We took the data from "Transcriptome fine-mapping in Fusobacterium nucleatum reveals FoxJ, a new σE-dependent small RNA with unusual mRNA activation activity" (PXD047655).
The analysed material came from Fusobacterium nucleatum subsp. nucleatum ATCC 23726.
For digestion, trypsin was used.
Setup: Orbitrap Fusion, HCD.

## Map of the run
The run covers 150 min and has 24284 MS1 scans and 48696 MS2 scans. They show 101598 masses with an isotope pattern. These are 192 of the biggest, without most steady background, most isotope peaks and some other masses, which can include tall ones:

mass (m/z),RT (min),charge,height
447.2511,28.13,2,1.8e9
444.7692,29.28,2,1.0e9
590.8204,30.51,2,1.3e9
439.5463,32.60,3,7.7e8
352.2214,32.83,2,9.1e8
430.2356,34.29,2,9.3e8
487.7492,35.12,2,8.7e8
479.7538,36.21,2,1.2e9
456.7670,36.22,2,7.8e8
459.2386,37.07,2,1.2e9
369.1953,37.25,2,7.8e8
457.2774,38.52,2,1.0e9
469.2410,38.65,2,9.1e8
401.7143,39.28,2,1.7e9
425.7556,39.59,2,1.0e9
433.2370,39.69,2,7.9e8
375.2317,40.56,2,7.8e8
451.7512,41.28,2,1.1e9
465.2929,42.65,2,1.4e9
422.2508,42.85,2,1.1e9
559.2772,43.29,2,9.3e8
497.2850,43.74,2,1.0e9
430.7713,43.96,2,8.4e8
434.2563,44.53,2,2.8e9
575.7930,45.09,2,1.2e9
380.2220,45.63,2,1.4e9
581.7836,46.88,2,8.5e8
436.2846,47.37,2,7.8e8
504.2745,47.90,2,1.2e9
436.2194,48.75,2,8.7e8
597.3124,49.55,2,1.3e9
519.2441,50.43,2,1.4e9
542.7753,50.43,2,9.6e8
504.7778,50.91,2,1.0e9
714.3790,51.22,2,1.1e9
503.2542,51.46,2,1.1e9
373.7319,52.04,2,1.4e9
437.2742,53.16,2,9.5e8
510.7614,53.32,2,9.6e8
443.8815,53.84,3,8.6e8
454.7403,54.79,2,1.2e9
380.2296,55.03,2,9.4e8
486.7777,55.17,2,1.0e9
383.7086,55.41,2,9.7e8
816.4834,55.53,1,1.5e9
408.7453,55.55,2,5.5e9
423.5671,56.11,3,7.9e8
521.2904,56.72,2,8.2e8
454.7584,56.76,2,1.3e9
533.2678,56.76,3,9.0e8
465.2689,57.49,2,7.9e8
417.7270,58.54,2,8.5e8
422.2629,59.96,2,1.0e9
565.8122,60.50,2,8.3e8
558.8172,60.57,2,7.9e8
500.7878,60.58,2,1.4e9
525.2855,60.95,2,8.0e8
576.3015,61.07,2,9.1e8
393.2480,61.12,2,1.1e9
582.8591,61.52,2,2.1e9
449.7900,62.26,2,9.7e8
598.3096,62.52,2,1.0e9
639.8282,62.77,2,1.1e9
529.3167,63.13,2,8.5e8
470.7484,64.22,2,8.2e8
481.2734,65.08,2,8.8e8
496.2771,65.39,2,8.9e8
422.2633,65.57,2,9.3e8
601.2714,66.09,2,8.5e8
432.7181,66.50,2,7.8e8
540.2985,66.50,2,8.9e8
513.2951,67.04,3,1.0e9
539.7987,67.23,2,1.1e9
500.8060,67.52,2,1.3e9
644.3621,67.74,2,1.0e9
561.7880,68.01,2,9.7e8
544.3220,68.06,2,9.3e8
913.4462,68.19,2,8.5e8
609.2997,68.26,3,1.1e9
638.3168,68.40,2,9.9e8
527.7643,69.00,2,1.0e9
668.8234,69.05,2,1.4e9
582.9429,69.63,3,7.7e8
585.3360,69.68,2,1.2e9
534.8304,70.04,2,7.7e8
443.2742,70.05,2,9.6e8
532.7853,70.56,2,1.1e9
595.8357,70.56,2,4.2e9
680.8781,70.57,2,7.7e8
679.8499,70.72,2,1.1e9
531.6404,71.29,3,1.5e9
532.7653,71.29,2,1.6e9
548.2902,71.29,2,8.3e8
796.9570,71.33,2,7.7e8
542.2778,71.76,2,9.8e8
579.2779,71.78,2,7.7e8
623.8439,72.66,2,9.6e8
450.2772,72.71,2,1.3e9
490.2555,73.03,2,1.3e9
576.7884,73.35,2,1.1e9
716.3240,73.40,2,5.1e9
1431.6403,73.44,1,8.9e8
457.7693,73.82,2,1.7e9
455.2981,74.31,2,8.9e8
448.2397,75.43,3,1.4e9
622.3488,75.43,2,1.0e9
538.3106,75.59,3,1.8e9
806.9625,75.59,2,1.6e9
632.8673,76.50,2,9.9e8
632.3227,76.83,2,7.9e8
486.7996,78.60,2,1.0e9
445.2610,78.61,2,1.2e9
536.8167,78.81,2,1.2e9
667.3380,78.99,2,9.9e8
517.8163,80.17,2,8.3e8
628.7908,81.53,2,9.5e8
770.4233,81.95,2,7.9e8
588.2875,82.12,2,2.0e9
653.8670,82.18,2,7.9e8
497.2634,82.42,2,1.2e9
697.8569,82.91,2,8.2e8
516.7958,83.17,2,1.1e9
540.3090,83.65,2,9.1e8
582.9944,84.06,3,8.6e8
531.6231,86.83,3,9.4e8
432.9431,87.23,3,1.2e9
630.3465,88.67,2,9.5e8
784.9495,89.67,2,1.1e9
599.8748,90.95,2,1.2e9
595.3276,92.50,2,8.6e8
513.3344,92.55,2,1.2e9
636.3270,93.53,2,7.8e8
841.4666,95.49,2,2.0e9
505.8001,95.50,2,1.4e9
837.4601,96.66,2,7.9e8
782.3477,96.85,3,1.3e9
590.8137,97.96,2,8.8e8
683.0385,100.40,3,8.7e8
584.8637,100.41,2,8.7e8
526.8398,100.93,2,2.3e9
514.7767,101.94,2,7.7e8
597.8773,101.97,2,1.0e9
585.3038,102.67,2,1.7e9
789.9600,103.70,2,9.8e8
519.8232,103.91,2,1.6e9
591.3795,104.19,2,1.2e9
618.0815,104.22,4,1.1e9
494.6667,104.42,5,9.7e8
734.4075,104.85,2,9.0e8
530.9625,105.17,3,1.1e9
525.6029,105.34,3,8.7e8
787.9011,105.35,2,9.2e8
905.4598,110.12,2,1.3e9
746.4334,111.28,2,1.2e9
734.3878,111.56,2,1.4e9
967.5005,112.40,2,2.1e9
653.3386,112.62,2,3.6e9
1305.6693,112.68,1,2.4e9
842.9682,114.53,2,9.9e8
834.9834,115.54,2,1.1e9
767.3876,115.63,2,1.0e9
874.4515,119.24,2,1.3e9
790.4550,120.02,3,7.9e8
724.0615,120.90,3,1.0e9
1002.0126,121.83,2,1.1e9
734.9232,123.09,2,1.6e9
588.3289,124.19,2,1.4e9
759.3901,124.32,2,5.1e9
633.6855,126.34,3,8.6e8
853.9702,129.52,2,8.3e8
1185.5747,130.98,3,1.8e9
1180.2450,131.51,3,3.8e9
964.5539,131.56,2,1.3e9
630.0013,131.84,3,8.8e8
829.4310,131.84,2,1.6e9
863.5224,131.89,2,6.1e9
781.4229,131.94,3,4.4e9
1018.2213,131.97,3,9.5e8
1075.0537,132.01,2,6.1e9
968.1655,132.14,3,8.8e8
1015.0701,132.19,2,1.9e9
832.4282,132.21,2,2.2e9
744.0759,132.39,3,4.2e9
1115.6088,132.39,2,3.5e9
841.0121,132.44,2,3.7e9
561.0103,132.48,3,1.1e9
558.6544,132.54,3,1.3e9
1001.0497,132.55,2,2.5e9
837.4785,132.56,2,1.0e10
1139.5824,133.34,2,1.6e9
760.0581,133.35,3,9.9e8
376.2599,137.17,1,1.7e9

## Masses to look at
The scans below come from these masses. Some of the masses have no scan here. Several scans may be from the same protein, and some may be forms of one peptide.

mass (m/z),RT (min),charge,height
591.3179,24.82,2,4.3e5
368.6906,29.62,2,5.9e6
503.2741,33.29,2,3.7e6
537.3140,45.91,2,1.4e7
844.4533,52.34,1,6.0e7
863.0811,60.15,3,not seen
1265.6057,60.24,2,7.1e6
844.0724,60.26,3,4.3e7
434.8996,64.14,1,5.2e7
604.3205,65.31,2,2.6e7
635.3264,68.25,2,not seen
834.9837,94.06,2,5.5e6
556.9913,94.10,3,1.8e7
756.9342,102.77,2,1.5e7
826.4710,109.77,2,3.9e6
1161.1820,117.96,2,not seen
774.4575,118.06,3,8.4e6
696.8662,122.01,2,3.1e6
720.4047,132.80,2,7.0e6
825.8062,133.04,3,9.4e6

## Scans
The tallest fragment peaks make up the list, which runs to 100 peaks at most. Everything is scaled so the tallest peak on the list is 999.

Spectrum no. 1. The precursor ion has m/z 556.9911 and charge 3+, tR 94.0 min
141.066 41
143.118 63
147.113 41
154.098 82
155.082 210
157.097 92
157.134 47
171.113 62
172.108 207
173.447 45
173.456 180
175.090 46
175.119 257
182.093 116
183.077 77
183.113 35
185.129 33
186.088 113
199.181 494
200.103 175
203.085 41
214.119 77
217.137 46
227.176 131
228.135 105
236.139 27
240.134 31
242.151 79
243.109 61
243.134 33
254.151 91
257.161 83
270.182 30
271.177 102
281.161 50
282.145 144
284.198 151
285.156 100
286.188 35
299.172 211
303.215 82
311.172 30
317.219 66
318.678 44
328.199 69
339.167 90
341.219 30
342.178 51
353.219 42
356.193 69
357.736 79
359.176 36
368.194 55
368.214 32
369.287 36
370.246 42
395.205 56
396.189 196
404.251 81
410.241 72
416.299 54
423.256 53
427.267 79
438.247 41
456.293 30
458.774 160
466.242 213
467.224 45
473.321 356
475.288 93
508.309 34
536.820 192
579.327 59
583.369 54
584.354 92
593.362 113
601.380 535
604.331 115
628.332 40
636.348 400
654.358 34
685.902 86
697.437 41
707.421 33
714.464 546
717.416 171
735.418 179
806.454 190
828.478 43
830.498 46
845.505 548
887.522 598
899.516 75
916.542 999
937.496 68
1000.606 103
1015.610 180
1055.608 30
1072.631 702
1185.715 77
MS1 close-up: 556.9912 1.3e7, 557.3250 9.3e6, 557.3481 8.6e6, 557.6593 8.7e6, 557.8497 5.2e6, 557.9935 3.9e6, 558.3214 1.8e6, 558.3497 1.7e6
Peak identities:
mz,ion
175.119,y1 +R
303.215,y2 +K
416.299,y3 +I
473.321,y4 +G
601.380,y5 +Q
714.464,y6 +L
357.736,y6^2
845.505,y7 +M
423.256,y7^2
916.542,y8 +A
458.774,y8^2
1015.610,y9 +V
508.309,y9^2
1072.631,y10 +G
536.820,y10^2
1185.715,y11 +I
593.362,y11^2
685.902,y14^2 +GGA
200.103,b2 +QA
299.172,b3 +V
356.193,b4 +G
654.358,b8
286.188,y2-17
456.293,y4-17
584.354,y5-17
697.437,y6-17
828.478,y7-17
899.516,y8-17
1055.608,y10-17
182.093,b2-18
183.077,b2-17
281.161,b3-18
282.145,b3-17
339.167,b4-17
395.205,b5-18
396.189,b5-17
466.242,b6-18
467.224,b6-17
579.327,b7-18
636.348,b8-18
735.418,b9-18
806.454,b10-18
937.496,b11-18
172.108,a2
271.177,a3
328.199,a4
143.118,int(AV-28)
157.097,int(VG)
157.134,int(AI-28)
171.113,int(AV)
175.090,int(AM-28)
185.129,int(AI)
186.088,int(QG)
203.085,int(AM)
214.119,int(VGG)
228.135,int(AVG)
242.151,int(LQ)
270.182,int(IGV)
285.156,int(AVGG)
341.219,int(AIGV)
359.176,int(GVAM)
427.267,int(QGIK)
Best hit: QAVGGAIGVAMLQGIKR (prob. 99%)
Source protein: Alanine:cation symporter family protein (DNF10_10105, A0A323U7V2)
Likely co-fragmented peptide: IIGLLEASGIK (2+), giving y1 147.113, b2 227.176, b3 284.198, y3 317.219, y4 404.251, y5 475.288, y6 604.331, y7 717.416, y8 830.498, y9 887.522, y10 1000.606

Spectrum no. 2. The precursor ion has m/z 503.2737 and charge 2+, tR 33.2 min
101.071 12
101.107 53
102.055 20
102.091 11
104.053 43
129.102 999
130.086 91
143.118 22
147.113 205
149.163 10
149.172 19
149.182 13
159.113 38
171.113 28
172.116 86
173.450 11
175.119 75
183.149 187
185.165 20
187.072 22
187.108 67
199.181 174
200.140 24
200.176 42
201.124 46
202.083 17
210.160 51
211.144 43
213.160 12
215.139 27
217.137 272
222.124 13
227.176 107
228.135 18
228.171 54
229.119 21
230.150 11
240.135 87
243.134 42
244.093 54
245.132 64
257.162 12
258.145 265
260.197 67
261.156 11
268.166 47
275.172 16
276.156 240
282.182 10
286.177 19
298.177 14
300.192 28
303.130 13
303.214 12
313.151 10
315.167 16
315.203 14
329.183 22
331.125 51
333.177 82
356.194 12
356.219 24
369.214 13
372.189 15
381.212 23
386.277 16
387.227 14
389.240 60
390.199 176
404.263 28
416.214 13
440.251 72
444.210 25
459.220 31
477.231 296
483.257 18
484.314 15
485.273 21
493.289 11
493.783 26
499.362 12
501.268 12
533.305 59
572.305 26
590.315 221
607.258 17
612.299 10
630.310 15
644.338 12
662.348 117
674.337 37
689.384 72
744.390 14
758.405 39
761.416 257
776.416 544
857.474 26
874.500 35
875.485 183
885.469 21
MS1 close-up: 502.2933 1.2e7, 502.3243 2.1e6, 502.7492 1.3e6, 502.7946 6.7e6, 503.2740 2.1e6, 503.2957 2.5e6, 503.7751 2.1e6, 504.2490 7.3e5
Peak identities:
mz,ion
175.119,y1 +R
303.214,y2 +K
404.263,y3 +T
533.305,y4 +E
662.348,y5 +E
761.416,y6 +V
381.212,y6^2
874.500,y7 +I
245.132,b2 +MI
416.214,b7^2
644.338,y5-18
744.390,y6-17
857.474,y7-17
217.137,a2
101.107,K immonium
102.055,E immonium
104.053,M immonium
Best hit: MIVEETKR (prob. 99%)
Source protein: arsenite-transporting ATPase (HMPREF0397_1651, D5REL6)

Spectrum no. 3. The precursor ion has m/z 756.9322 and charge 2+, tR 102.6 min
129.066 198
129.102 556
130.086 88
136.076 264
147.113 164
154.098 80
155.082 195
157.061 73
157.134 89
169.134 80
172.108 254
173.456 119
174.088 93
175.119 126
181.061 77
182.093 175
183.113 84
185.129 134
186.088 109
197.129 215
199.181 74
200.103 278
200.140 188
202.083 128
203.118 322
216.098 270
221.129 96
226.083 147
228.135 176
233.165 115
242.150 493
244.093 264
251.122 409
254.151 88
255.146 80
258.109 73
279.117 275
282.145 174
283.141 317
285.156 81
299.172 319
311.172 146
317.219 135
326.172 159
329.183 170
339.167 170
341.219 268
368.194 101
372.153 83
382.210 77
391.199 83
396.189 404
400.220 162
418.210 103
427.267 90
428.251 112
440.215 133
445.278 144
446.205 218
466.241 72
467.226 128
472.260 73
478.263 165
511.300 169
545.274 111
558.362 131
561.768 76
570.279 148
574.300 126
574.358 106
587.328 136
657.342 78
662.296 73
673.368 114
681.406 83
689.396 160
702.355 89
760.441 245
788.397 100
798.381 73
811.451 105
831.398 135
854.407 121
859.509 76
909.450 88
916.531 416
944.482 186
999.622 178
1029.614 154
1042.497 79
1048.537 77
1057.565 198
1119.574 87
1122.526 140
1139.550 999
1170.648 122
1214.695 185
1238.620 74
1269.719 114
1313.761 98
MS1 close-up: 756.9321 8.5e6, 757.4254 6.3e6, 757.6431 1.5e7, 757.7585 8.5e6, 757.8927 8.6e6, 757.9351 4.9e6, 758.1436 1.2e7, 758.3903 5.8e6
Against scan 1, this peptide measures about 156.10 Da lighter. Shared peaks include scan 1's b2 and b3. Moved by the same mass: that scan's y2 to 147.113 (y1 here), y4 to 317.219 (y3 here), y5 to 445.278 (y4 here), y6 to 558.362 (y5 here), y7 to 689.396 (y6 here).
Peak identities:
mz,ion
147.113,y1 +K
317.219,y3 +GI
445.278,y4 +Q
558.362,y5 +L
689.396,y6 +M
760.441,y7 +A
859.509,y8 +V
916.531,y9 +G
1029.614,y10 +I
1214.695,y13 +GGA
1313.761,y14 +V
200.103,b2 +QA
299.172,b3 +V
129.102,y1-18
130.086,y1-17
427.267,y4-18
428.251,y4-17
182.093,b2-18
282.145,b3-17
339.167,b4-17
396.189,b5-17
466.241,b6-18
467.226,b6-17
172.108,a2
186.088,int(GGA)
228.135,int(AVG)
242.150,int(GAI)
285.156,int(AVGG)
341.219,int(AIGV)
Best hit: QAVGGAIGVAMLQGIK (prob. 99%)
Source protein: Alanine:cation symporter family protein (DNF10_10105, A0A323U7V2)

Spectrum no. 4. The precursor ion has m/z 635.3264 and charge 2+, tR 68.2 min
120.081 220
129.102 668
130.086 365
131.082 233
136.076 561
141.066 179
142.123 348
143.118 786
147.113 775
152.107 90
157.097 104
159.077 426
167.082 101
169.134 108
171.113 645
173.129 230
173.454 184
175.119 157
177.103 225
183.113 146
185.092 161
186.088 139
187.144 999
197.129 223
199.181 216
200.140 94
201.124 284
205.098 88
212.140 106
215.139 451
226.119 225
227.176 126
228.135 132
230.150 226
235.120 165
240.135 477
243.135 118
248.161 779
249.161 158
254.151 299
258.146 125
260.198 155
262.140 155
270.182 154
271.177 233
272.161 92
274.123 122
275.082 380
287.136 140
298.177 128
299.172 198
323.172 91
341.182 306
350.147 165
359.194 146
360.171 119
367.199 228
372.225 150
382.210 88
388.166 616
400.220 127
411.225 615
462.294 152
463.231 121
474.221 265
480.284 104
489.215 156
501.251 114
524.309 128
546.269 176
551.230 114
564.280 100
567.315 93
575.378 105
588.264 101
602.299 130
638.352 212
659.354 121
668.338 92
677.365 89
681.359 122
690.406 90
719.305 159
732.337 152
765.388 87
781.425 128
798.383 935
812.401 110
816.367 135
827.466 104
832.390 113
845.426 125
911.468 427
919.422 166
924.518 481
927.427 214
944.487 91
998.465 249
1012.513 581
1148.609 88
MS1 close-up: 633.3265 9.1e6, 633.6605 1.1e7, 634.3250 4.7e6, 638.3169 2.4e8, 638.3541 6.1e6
Peak identities:
mz,ion
147.113,y1 +K
248.161,y2 +T
411.225,y3 +Y
524.309,y4 +I
638.352,y5 +N
798.383,y6 +C[Carbamidomethyl]
911.468,y7 +I
1012.513,y8 +T
159.077,b2 +GT
258.146,b3 +V
359.194,b4 +T
129.102,y1-18
130.086,y1-17
141.066,b2-18
240.135,b3-18
341.182,b4-18
131.082,a2
230.150,a3
388.166,int(IC[Carbamidomethyl]N)
489.215,int(TIC[Carbamidomethyl]N)
501.251,int(IC[Carbamidomethyl]NI)
551.230,int(C[Carbamidomethyl]NIY)
136.076,Y immonium
Best hit: GTVTIC[Carbamidomethyl]NIYTK (prob. 90%)
Source protein: Bifunctional protein FolD (folD, D5RBE2)
Likely co-fragmented peptide: ITGAGLIESHPHDITITK (3+), giving b2 215.139, b3 272.161, b5 400.220, y4 462.294, y5 575.378, y6 690.406, y7 827.466, y8 924.518, y10 1148.609

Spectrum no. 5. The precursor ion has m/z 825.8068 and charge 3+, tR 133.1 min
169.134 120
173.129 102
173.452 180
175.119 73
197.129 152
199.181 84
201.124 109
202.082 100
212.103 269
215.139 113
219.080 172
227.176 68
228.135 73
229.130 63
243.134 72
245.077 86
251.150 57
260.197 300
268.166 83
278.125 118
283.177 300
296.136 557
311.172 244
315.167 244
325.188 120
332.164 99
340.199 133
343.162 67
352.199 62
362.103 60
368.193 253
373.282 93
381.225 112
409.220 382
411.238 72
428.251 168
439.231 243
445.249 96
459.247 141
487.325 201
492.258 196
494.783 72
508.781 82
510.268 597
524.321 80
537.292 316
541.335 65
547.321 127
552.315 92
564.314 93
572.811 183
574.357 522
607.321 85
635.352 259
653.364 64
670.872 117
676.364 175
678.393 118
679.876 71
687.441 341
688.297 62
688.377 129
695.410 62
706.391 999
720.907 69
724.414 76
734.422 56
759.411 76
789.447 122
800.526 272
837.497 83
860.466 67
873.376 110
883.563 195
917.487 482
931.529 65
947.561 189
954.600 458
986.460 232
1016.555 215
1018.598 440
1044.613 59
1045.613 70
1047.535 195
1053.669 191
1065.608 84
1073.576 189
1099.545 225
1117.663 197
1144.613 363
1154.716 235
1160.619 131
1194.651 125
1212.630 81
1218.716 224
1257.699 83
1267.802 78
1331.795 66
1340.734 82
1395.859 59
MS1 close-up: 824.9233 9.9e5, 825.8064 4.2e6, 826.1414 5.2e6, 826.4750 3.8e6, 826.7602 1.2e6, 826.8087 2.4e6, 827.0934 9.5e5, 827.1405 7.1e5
Peak identities:
mz,ion
260.197,y2 +LK
373.282,y3 +I
487.325,y4 +N
574.357,y5 +S
687.441,y6 +L
800.526,y7 +L
947.561,y8 +M[Oxidation]
1018.598,y9 +A
1117.663,y10 +V
1218.716,y11 +T
1331.795,y12 +L
296.136,b3 +ASH
409.220,b4 +I
510.268,b5 +T
607.321,b6 +P
706.391,b7 +V
860.466,b9 +PG
917.487,b10 +G
459.247,b10^2
1016.555,b11 +V
508.781,b11^2
1073.576,b12 +G
537.292,b12^2
1144.613,b13 +A
572.811,b13^2
1257.699,b14 +L
679.876,b15^2 +T
883.563,y8-64
954.600,y9-64
1053.669,y10-64
1154.716,y11-64
1267.802,y12-64
1395.859,y14-64
278.125,b3-18
492.258,b5-18
688.377,b7-18
1340.734,b15-18
670.872,b15-18^2
381.225,a4
678.393,a7
169.134,int(PV-28)
173.129,int(TV-28)
197.129,int(PV)
199.181,int(LL-28)
201.124,int(TV)
202.082,int(SN)
212.103,int(PGG)
215.139,int(IT)
219.080,int(AM[Oxidation])
227.176,int(LL)
228.135,int(NI)
251.150,int(HI)
311.172,int(VPGG)
315.167,int(LSN)
332.164,int(AM[Oxidation]L)
352.199,int(HIT)
368.193,int(PGGVG)
428.251,int(LLSN)
439.231,int(SHIT)
445.249,int(AM[Oxidation]LL)
Best hit: ASHITPVPGGVGALTVAM[Oxidation]LLSNILK (prob. 99%)
Source protein: Bifunctional protein FolD (folD, D5RBE2)

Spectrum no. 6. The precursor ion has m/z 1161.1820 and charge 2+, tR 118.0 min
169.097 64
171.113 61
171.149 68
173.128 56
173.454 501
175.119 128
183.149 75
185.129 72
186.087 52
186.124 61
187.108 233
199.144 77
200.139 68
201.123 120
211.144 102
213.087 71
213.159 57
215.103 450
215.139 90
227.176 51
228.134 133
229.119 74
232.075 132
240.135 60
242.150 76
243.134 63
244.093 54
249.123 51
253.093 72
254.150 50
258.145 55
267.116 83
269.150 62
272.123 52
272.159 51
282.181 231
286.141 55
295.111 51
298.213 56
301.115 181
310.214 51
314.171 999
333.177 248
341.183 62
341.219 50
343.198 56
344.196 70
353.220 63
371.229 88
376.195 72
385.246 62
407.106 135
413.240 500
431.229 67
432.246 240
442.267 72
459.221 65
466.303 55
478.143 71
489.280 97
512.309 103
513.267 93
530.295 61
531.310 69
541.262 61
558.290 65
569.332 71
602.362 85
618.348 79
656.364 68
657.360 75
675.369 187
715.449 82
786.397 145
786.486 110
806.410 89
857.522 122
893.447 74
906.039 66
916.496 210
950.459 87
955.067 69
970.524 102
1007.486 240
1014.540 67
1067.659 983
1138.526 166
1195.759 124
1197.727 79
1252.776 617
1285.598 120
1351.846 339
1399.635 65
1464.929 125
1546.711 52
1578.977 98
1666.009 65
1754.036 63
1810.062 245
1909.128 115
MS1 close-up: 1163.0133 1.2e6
Peak identities:
mz,ion
175.119,y1 +R
376.195,y3 +NS
489.280,y4 +L
602.362,y5 +I
715.449,y6 +L
786.486,y7 +A
857.522,y8 +A
1067.659,y10 +PI
1195.759,y11 +K
1252.776,y12 +G
1351.846,y13 +V
1464.929,y14 +I
1578.977,y15 +N
1666.009,y16 +S
1810.062,y18 +GS
1909.128,y19 +V
955.067,y19^2
215.103,b2 +DV
314.171,b3 +V
413.240,b4 +V
512.309,b5 +V
569.332,b6 +G
656.364,b7 +S
970.524,b10 +SNI
187.108,a2
385.246,a4
171.149,int(VV-28)
183.149,int(PI-28)
185.129,int(IA)
186.124,int(GK)
199.144,int(VV)
200.139,int(NI-28)
211.144,int(PI)
213.159,int(IV)
227.176,int(LI)
228.134,int(NI)
282.181,int(PIA)
298.213,int(VVV)
341.219,int(ILN)
343.198,int(VVGS)
353.220,int(PIAA)
466.303,int(PIAAL)
Best hit: DVVVVGSSNIVGKPIAALILNSR (prob. 99%)
Source protein: Bifunctional protein FolD (folD, D5RBE2)
Likely co-fragmented peptide: VSIAC[Carbamidomethyl]MDFNFMGGSMGSVVGEK (2+), giving y3 333.177, b4 371.229, y4 432.246, y6 618.348, y7 675.369, y8 806.410, y9 893.447, y10 950.459, y11 1007.486, y12 1138.526, y13 1285.598, y14 1399.635, y15 1546.711

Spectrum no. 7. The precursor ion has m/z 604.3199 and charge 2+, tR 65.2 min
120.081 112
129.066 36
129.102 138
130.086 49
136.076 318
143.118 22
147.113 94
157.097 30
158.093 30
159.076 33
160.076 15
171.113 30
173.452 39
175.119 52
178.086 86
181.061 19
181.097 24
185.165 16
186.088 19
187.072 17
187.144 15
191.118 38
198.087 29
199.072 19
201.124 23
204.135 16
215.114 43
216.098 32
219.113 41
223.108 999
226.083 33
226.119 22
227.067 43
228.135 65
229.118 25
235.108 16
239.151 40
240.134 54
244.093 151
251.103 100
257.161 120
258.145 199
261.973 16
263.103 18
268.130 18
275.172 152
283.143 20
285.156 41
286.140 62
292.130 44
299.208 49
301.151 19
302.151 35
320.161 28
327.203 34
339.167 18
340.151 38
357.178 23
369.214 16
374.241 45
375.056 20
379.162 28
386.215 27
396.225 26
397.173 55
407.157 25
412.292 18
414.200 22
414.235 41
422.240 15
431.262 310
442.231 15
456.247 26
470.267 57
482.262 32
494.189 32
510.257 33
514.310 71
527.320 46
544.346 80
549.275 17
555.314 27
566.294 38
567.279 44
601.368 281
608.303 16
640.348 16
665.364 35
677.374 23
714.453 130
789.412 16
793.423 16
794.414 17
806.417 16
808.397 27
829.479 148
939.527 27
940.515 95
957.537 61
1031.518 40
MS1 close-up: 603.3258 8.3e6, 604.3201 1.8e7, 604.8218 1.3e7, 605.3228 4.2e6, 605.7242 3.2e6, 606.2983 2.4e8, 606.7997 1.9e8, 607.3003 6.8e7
Peak identities:
mz,ion
147.113,y1 +K
275.172,y2 +Q
374.241,y3 +V
431.262,y4 +G
544.346,y5 +I
601.368,y6 +G
714.453,y7 +L
829.479,y8 +D
957.537,y9 +Q
251.103,b2 +SY
379.162,b3 +Q
494.189,b4 +D
129.102,y1-18
130.086,y1-17
257.161,y2-18
258.145,y2-17
414.235,y4-17
527.320,y5-17
939.527,y9-18
940.515,y9-17
470.267,y9-18^2
223.108,a2
143.118,int(LG-28)
157.097,int(GV)
171.113,int(LG)
201.124,int(DL-28)
216.098,int(QD-28)
228.135,int(VQ)
229.118,int(DL)
244.093,int(QD)
285.156,int(GVQ)
286.140,int(DLG)
292.130,int(YQ)
327.203,int(GIGV)
357.178,int(QDL)
407.157,int(YQD)
414.200,int(QDLG)
136.076,Y immonium
Best hit: SYQDLGIGVQK (prob. 99%)
Source protein: Bifunctional protein FolD (folD, D5RBE2)

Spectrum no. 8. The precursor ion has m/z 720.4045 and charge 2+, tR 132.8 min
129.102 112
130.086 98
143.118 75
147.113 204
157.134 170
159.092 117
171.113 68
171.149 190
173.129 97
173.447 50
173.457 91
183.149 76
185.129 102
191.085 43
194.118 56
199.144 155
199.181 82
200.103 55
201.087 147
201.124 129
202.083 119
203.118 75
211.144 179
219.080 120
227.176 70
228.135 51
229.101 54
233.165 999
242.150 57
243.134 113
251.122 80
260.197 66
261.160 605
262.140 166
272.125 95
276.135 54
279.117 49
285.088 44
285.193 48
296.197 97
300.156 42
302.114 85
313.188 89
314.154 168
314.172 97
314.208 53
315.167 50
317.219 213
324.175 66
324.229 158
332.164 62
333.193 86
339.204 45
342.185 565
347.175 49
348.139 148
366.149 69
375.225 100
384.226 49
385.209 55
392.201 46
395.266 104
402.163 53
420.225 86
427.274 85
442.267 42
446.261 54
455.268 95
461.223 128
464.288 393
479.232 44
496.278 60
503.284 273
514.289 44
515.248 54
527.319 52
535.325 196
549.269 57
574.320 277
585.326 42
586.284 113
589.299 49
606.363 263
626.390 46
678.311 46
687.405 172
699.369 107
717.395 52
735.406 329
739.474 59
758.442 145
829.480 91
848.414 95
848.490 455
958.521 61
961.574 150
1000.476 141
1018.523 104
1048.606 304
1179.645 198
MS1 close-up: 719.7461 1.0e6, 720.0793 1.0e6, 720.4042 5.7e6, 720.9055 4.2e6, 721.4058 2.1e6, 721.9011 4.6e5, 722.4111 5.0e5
Peak identities:
mz,ion
147.113,y1 +K
260.197,y2 +L
317.219,y3 +G
464.288,y4 +F
535.325,y5 +A
606.363,y6 +A
735.406,y7 +E
848.490,y8 +I
961.574,y9 +I
1048.606,y10 +S
1179.645,y11 +M
261.160,b2 +LF
392.201,b3 +M
479.232,b4 +S
129.102,y1-18
130.086,y1-17
717.395,y7-18
461.223,b4-18
233.165,a2
272.125,int(EAA)
276.135,int(AFG)
296.197,int(SII-18)
314.154,int(MSI-18)
314.172,int(IEA)
314.208,int(SII)
332.164,int(MSI)
347.175,int(AAFG)
348.139,int(FMS-18)
366.149,int(FMS)
385.209,int(IEAA)
Best hit: LFMSIIEAAFGLK (prob. 99%)
Source protein: Alanine:cation symporter family protein (DNF10_10105, A0A323U7V2)
Likely co-fragmented peptide: AIGSQEIWDMAEAALAGALDK (3+), giving b2 185.129, b3 242.150, y2 262.140, y3 375.225, y4 446.261, y5 503.284, y6 574.320, b6 586.284, y7 687.405, b7 699.369, y8 758.442, y9 829.480, y10 958.521, b9 1000.476

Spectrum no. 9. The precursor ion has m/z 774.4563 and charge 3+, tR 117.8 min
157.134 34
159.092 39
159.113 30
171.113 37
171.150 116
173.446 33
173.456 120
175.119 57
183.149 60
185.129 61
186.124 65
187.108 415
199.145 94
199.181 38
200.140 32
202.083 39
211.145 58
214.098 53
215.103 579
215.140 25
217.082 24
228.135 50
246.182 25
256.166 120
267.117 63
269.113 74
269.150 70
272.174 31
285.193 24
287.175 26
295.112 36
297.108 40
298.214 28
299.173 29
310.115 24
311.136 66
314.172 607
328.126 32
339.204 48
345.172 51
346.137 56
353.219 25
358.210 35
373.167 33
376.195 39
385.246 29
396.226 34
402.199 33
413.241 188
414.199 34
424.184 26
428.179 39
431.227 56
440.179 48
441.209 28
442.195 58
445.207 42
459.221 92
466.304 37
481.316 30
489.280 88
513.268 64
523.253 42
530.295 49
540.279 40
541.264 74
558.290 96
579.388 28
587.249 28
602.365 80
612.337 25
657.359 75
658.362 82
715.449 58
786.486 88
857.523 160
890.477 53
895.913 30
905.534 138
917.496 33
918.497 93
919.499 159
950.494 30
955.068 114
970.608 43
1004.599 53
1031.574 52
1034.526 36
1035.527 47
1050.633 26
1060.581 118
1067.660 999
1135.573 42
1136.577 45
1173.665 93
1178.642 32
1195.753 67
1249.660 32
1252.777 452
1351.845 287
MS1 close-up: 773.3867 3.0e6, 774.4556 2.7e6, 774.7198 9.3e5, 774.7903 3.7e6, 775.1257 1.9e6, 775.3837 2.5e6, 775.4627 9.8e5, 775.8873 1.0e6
Same neutral mass as scan 6, in a different charge state and at about the same time. Recurring here: that scan's y6, y7, y8, y10, y11, y12, y13 and y19^2.
Peak identities:
mz,ion
175.119,y1 +R
376.195,y3 +NS
489.280,y4 +L
602.365,y5 +I
715.449,y6 +L
786.486,y7 +A
857.523,y8 +A
970.608,y9 +I
1067.660,y10 +P
1195.753,y11 +K
1252.777,y12 +G
1351.845,y13 +V
905.534,y18^2
955.068,y19^2 +V
1004.599,y20^2 +V
215.103,b2 +DV
314.172,b3 +V
413.241,b4 +V
1050.633,y10-17
187.108,a2
385.246,a4
157.134,int(IA-28)
171.150,int(VV-28)
183.149,int(PI-28)
185.129,int(IA)
186.124,int(GK)
199.145,int(VV)
200.140,int(NI-28)
202.083,int(SN)
211.145,int(PI)
228.135,int(NI)
256.166,int(VVG)
285.193,int(VGK)
298.214,int(VVV)
346.137,int(GSSN)
353.219,int(PIAA)
402.199,int(SSNI)
466.304,int(PIAAL)
579.388,int(PIAALI)
Best hit: DVVVVGSSNIVGKPIAALILNSR (prob. 99%)
Source protein: Bifunctional protein FolD (folD, D5RBE2)

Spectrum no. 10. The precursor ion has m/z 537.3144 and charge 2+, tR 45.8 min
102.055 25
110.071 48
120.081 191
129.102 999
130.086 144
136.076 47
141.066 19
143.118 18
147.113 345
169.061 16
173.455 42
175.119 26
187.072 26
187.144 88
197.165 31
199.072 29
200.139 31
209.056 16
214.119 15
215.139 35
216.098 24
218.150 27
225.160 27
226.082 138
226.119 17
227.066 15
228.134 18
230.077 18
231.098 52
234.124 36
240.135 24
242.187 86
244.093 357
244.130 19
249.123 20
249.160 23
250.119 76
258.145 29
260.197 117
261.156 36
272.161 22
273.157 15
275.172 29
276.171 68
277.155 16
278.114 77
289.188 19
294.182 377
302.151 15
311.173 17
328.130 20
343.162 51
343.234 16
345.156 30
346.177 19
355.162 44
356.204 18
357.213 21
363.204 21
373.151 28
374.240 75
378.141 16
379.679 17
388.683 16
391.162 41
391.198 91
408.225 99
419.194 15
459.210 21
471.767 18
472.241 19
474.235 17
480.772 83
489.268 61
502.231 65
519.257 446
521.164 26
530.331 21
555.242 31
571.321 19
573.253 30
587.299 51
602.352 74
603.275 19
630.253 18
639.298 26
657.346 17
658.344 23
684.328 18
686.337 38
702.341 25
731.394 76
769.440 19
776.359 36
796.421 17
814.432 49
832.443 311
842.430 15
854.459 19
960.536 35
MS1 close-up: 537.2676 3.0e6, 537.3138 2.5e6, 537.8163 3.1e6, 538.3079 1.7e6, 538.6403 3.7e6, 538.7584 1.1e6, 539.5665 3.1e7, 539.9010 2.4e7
Peak identities:
mz,ion
147.113,y1 +K
260.197,y2 +I
374.240,y3 +N
489.268,y4 +D
602.352,y5 +I
731.394,y6 +E
832.443,y7 +T
960.536,y8 +K
480.772,y8^2
242.187,b2 +IK
343.234,b3 +T
814.432,b7
129.102,y1-18
130.086,y1-17
357.213,y3-17
472.241,y4-17
471.767,y8-18^2
225.160,b2-17
796.421,b7-18
343.162,int(IDN)
459.210,int(TEID)
102.055,E immonium
Best hit: IKTEIDNIK (prob. 99%)
Source protein: Bifunctional protein FolD (folD, D5RBE2)

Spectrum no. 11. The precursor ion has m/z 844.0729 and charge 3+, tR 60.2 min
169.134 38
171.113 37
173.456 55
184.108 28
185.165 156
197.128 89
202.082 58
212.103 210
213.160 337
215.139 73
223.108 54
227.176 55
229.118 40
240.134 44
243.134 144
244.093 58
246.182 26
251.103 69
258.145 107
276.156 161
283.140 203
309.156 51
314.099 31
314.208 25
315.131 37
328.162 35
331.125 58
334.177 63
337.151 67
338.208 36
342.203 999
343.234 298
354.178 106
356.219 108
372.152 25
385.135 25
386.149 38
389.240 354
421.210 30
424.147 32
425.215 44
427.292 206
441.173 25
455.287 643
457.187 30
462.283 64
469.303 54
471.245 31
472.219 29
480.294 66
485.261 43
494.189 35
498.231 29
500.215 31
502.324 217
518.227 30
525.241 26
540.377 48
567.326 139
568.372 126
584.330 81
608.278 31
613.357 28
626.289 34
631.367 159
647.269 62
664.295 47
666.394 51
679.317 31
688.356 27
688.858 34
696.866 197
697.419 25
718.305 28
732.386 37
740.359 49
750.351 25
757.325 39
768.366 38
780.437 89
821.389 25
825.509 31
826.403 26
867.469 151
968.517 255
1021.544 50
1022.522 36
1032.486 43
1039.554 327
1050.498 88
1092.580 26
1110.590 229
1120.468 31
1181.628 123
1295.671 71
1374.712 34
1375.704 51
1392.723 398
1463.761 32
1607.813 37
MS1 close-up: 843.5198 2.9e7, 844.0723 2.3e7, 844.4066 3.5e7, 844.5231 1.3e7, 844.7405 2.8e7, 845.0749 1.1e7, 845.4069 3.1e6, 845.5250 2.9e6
Peak identities:
mz,ion
246.182,y2 +VK
343.234,y3 +P
480.294,y4 +H
567.326,y5 +S
666.394,y6 +V
780.437,y7 +N
867.469,y8 +S
968.517,y9 +T
1039.554,y10 +A
1110.590,y11 +A
1181.628,y12 +A
1295.671,y13 +N
1392.723,y14 +P
696.866,y14^2
1463.761,y15 +A
732.386,y15^2
1607.813,y17 +GS
171.113,b2 +GL
334.177,b3 +Y
421.210,b4 +S
664.295,b6 +NE
462.283,y4-18
1021.544,y10-18
1022.522,y10-17
1092.580,y11-18
1374.712,y14-18
1375.704,y14-17
688.356,y14-17^2
518.227,b5-17
647.269,b6-17
718.305,b7-17
1120.468,b12-18
283.140,int(APN)
315.131,int(NEA)
328.162,int(NAAA)
331.125,int(SNE)
354.178,int(APNA)
372.152,int(NEAG)
425.215,int(PNAAA)
494.189,int(YSNE)
688.858,y14-17^2 isotope
Best hit: GLYSNEAGMGSAPNAAATSNVSHPVK (prob. 99%)
Source protein: Alanine:cation symporter family protein (DNF10_10105, A0A323U7V2)

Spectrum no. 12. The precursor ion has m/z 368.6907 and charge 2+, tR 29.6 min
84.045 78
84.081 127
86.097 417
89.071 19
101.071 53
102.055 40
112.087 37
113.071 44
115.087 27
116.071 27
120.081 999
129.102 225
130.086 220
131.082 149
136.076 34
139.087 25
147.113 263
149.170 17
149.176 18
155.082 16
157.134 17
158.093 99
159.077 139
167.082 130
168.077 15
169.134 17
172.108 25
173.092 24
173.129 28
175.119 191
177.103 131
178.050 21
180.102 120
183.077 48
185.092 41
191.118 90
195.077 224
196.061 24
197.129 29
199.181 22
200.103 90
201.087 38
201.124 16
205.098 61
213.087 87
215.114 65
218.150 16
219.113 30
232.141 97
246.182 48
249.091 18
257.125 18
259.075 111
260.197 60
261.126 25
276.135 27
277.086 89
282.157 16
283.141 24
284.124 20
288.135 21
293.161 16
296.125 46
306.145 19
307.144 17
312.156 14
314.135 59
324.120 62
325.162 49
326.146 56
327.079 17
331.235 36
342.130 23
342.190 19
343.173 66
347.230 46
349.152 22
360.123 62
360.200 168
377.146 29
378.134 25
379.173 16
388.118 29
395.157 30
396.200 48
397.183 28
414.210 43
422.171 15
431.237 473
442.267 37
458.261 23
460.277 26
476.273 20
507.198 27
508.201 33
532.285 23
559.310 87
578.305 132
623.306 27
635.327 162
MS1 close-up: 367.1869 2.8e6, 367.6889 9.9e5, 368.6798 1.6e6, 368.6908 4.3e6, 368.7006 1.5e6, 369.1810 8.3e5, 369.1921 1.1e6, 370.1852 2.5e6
Peak identities:
mz,ion
175.119,y1 +R
232.141,y2 +G
360.200,y3 +Q
431.237,y4 +A
578.305,y5 +F
635.327,y6 +G
159.077,b2 +TG
306.145,b3 +F
158.093,y1-17
215.114,y2-17
342.190,y3-18
343.173,y3-17
414.210,y4-17
288.135,b3-18
131.082,a2
257.125,int(AQG)
276.135,int(GFA)
84.045,Q-17 immonium
101.071,Q immonium
112.087,R-17 immonium
120.081,F immonium
Best hit: TGFAQGR (prob. 99%)
Source protein: Alanine:cation symporter family protein (DNF10_10105, A0A323U7V2)

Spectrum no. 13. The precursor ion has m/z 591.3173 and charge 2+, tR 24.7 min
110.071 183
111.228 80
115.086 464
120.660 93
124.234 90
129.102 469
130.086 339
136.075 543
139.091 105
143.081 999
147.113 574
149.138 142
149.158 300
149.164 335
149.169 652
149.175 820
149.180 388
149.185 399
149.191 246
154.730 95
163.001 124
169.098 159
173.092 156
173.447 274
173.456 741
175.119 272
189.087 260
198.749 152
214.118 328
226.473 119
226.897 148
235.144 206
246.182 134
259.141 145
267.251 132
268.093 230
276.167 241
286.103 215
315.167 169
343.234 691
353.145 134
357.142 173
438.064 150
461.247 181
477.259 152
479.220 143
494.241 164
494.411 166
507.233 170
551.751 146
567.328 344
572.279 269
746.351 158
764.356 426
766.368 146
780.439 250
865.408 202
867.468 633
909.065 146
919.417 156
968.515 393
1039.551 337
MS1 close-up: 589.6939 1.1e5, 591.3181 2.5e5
Against scan 11, the neutral mass is about 1348.58 Da lighter. Shared peaks include scan 11's y2, y3, y5, y7, y8, y9 and y10.
Peak identities:
mz,ion
147.113,y1 +K
246.182,y2 +V
343.234,y3 +P
567.328,y5 +SH
780.439,y7 +NV
867.468,y8 +S
968.515,y9 +T
1039.551,y10 +A
143.081,b2 +AA
214.118,b3 +A
315.167,b4 +T
129.102,y1-18
130.086,y1-17
115.086,a2
110.071,H immonium
Best hit: AAATSNVSHPVK (prob. 99%)
Source protein: Alanine:cation symporter family protein (DNF10_10105, A0A323U7V2)

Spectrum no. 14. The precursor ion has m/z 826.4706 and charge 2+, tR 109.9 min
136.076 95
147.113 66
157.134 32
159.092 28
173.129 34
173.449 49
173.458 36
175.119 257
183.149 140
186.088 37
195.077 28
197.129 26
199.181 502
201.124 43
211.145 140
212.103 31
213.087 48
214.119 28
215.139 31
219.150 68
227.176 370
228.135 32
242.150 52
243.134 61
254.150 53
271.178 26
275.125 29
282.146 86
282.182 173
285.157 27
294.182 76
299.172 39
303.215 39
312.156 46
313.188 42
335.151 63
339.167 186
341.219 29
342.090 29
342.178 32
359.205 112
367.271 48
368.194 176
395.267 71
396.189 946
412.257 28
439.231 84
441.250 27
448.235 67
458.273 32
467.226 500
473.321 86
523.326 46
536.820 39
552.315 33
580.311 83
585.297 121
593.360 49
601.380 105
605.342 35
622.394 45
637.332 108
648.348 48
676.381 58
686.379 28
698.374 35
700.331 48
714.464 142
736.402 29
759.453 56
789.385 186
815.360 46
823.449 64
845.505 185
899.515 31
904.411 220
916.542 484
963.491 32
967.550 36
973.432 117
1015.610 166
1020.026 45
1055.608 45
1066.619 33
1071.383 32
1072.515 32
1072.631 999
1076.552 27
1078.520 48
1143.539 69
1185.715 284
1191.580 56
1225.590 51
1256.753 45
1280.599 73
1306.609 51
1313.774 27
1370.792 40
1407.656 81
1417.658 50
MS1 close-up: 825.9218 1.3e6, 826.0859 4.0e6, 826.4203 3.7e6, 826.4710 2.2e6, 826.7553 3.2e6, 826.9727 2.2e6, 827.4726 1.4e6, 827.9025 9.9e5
Compared with scan 1, the neutral mass is about 17.02 Da lighter. Shared peaks include that scan's y6, y7, y8, y9, y10, y10^2, y11 and y11^2. Shifted by that mass: scan 1's b3 to 282.146, b4 to 339.167, b8 to 637.332.
Peak identities:
mz,ion
175.119,y1 +R
303.215,y2 +K
473.321,y4 +GI
601.380,y5 +Q
714.464,y6 +L
845.505,y7 +M
916.542,y8 +A
1015.610,y9 +V
1072.631,y10 +G
536.820,y10^2
1185.715,y11 +I
593.360,y11^2
1256.753,y12 +A
1313.774,y13 +G
1370.792,y14 +G
282.146,b3 +[Gln->pyro-Glu]-QAV
339.167,b4 +G
396.189,b5 +G
467.226,b6 +A
580.311,b7 +I
637.332,b8 +G
736.402,b9 +V
899.515,y8-17
1055.608,y10-17
254.150,a3
368.194,a5
439.231,a6
552.315,a7
186.088,int(QG)
214.119,int(VGG)
228.135,int(AVG)
242.150,int(LQ)
285.157,int(AVGG)
299.172,int(LQG)
341.219,int(AIGV)
412.257,int(LQGI)
Best hit: [Gln->pyro-Glu]-QAVGGAIGVAMLQGIKR (prob. 99%)
Source protein: Alanine:cation symporter family protein (DNF10_10105, A0A323U7V2)

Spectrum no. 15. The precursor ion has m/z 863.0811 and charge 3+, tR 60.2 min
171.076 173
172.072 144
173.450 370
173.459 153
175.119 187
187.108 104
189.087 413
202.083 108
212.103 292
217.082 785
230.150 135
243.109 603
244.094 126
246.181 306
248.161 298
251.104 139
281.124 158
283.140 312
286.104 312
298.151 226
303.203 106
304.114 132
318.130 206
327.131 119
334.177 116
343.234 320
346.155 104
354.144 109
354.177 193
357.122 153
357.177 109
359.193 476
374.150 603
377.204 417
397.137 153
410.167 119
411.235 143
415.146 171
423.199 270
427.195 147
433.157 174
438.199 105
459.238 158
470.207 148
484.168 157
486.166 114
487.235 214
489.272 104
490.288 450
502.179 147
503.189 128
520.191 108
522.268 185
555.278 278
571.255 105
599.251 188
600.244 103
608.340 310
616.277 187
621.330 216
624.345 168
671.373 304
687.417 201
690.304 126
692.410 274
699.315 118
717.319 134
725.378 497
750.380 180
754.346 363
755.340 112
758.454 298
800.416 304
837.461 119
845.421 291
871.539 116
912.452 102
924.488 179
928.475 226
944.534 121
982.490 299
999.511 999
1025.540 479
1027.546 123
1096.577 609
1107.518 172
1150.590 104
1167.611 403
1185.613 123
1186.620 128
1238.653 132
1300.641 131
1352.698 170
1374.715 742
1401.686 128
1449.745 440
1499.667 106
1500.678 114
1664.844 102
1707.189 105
Relative to scan 11, the neutral mass is about 57.02 Da heavier. Recurring here: scan 11's b3, y2 and y3. Moved by the same mass: scan 11's y5 to 624.345, y7 to 837.461, y8 to 924.488, y9 to 1025.540, y10 to 1096.577.
Peak identities:
mz,ion
246.181,y2 +VK
343.234,y3 +P
624.345,y5 +SH[Carbamidomethyl]
837.461,y7 +NV
924.488,y8 +S
1025.540,y9 +T
1096.577,y10 +A
1167.611,y11 +A
1238.653,y12 +A
1352.698,y13 +N
1449.745,y14 +P
725.378,y14^2
1664.844,y17 +GSA
334.177,b3 +GLY
1150.590,y11-17
717.319,b7-18
Best hit: GLYSNEAGMGSAPNAAATSNVSH[Carbamidomethyl]PVK (prob. 75%)
Source protein: Alanine:cation symporter family protein (DNF10_10105, A0A323U7V2), if the peptide is right

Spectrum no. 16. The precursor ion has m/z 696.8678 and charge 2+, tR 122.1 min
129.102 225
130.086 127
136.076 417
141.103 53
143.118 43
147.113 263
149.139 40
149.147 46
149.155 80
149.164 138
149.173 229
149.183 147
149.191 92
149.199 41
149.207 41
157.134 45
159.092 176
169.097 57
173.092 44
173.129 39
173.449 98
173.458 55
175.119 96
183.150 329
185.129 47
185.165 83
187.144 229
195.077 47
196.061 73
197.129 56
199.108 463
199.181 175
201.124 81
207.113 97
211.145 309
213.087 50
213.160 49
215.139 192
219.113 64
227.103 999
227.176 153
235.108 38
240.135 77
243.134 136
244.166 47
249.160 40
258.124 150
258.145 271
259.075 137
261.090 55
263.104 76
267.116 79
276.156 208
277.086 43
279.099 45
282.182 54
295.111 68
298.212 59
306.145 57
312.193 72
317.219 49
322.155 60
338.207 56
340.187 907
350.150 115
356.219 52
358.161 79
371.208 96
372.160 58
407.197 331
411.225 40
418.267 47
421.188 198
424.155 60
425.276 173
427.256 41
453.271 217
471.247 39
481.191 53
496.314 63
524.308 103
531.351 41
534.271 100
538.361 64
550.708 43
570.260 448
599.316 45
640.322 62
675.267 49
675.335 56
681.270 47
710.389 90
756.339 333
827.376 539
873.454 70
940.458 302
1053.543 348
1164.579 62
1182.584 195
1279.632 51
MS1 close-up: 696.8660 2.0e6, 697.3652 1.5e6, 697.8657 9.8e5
Peak identities:
mz,ion
147.113,y1 +K
276.156,y2 +E
407.197,y3 +M
570.260,y4 +Y
756.339,y5 +W
827.376,y6 +A
940.458,y7 +L
1053.543,y8 +L
1182.584,y9 +E
1279.632,y10 +P
640.322,y10^2
211.145,b2 +LP
340.187,b3 +E
453.271,b4 +L
129.102,y1-18
130.086,y1-17
258.145,y2-18
1164.579,y9-18
183.150,a2
312.193,a3
425.276,a4
157.134,int(LA-28)
185.129,int(LA)
199.108,int(PE-28)
199.181,int(LL-28)
215.139,int(EL-28)
227.103,int(PE)
227.176,int(LL)
243.134,int(EL)
258.124,int(AW)
261.090,int(ME)
267.116,int(YM-28)
295.111,int(YM)
298.212,int(LLA)
322.155,int(WY-28)
338.207,int(ELL-18)
350.150,int(WY)
356.219,int(ELL)
371.208,int(LAW)
421.188,int(AWY)
424.155,int(YME)
427.256,int(ELLA)
481.191,int(WYM)
524.308,int(PELLA)
534.271,int(LAWY)
710.389,int(PELLAW)
136.076,Y immonium
159.092,W immonium
Best hit: LPELLAWYMEK (prob. 99%)
Source protein: arsenite-transporting ATPase (HMPREF0397_1651, D5REL6)

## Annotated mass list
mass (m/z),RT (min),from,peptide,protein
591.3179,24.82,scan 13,AAATSNVSHPVK,Alanine:cation symporter family protein (A0A323U7V2)
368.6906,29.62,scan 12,TGFAQGR,Alanine:cation symporter family protein (A0A323U7V2)
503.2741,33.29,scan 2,MIVEETKR,arsenite-transporting ATPase (D5REL6)
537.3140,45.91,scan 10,IKTEIDNIK,folD
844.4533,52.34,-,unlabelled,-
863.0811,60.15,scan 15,GLYSNEAGMGSAPNAAATSNVSH[Carbamidomethyl]PVK (uncertain),"Alanine:cation symporter family protein (A0A323U7V2), if the peptide is right"
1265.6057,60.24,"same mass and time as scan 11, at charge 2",GLYSNEAGMGSAPNAAATSNVSHPVK,Alanine:cation symporter family protein (A0A323U7V2)
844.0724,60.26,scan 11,GLYSNEAGMGSAPNAAATSNVSHPVK,Alanine:cation symporter family protein (A0A323U7V2)
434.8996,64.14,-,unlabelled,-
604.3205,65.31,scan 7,SYQDLGIGVQK,folD
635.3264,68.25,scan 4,GTVTIC[Carbamidomethyl]NIYTK,folD
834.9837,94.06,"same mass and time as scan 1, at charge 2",QAVGGAIGVAMLQGIKR,Alanine:cation symporter family protein (A0A323U7V2)
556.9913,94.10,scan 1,QAVGGAIGVAMLQGIKR,Alanine:cation symporter family protein (A0A323U7V2)
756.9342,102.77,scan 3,QAVGGAIGVAMLQGIK,Alanine:cation symporter family protein (A0A323U7V2)
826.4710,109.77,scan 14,[Gln->pyro-Glu]-QAVGGAIGVAMLQGIKR,Alanine:cation symporter family protein (A0A323U7V2)
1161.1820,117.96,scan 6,DVVVVGSSNIVGKPIAALILNSR,folD
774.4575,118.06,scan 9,DVVVVGSSNIVGKPIAALILNSR,folD
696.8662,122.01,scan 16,LPELLAWYMEK,arsenite-transporting ATPase (D5REL6)
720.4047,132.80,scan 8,LFMSIIEAAFGLK,Alanine:cation symporter family protein (A0A323U7V2)
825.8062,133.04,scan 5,ASHITPVPGGVGALTVAM[Oxidation]LLSNILK,folD

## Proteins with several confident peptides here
- Scans 1, 3, 8, 11, 12, 13 and 14: 6 peptides of Alanine:cation symporter family protein (DNF10_10105, A0A323U7V2). These scans cover residues 35-41 and 243-298 of its 471 residues. Scan 15 may belong here too.
- Scans 2 and 16: 2 peptides of arsenite-transporting ATPase (HMPREF0397_1651, D5REL6). These scans cover residues 145-155 and 219-226 of its 396 residues.
- Scans 4, 5, 6, 7, 9 and 10: 5 peptides of Bifunctional protein FolD (folD, D5RBE2). These scans cover residues 16-24, 54-64, 159-192 and 250-274 of its 283 residues.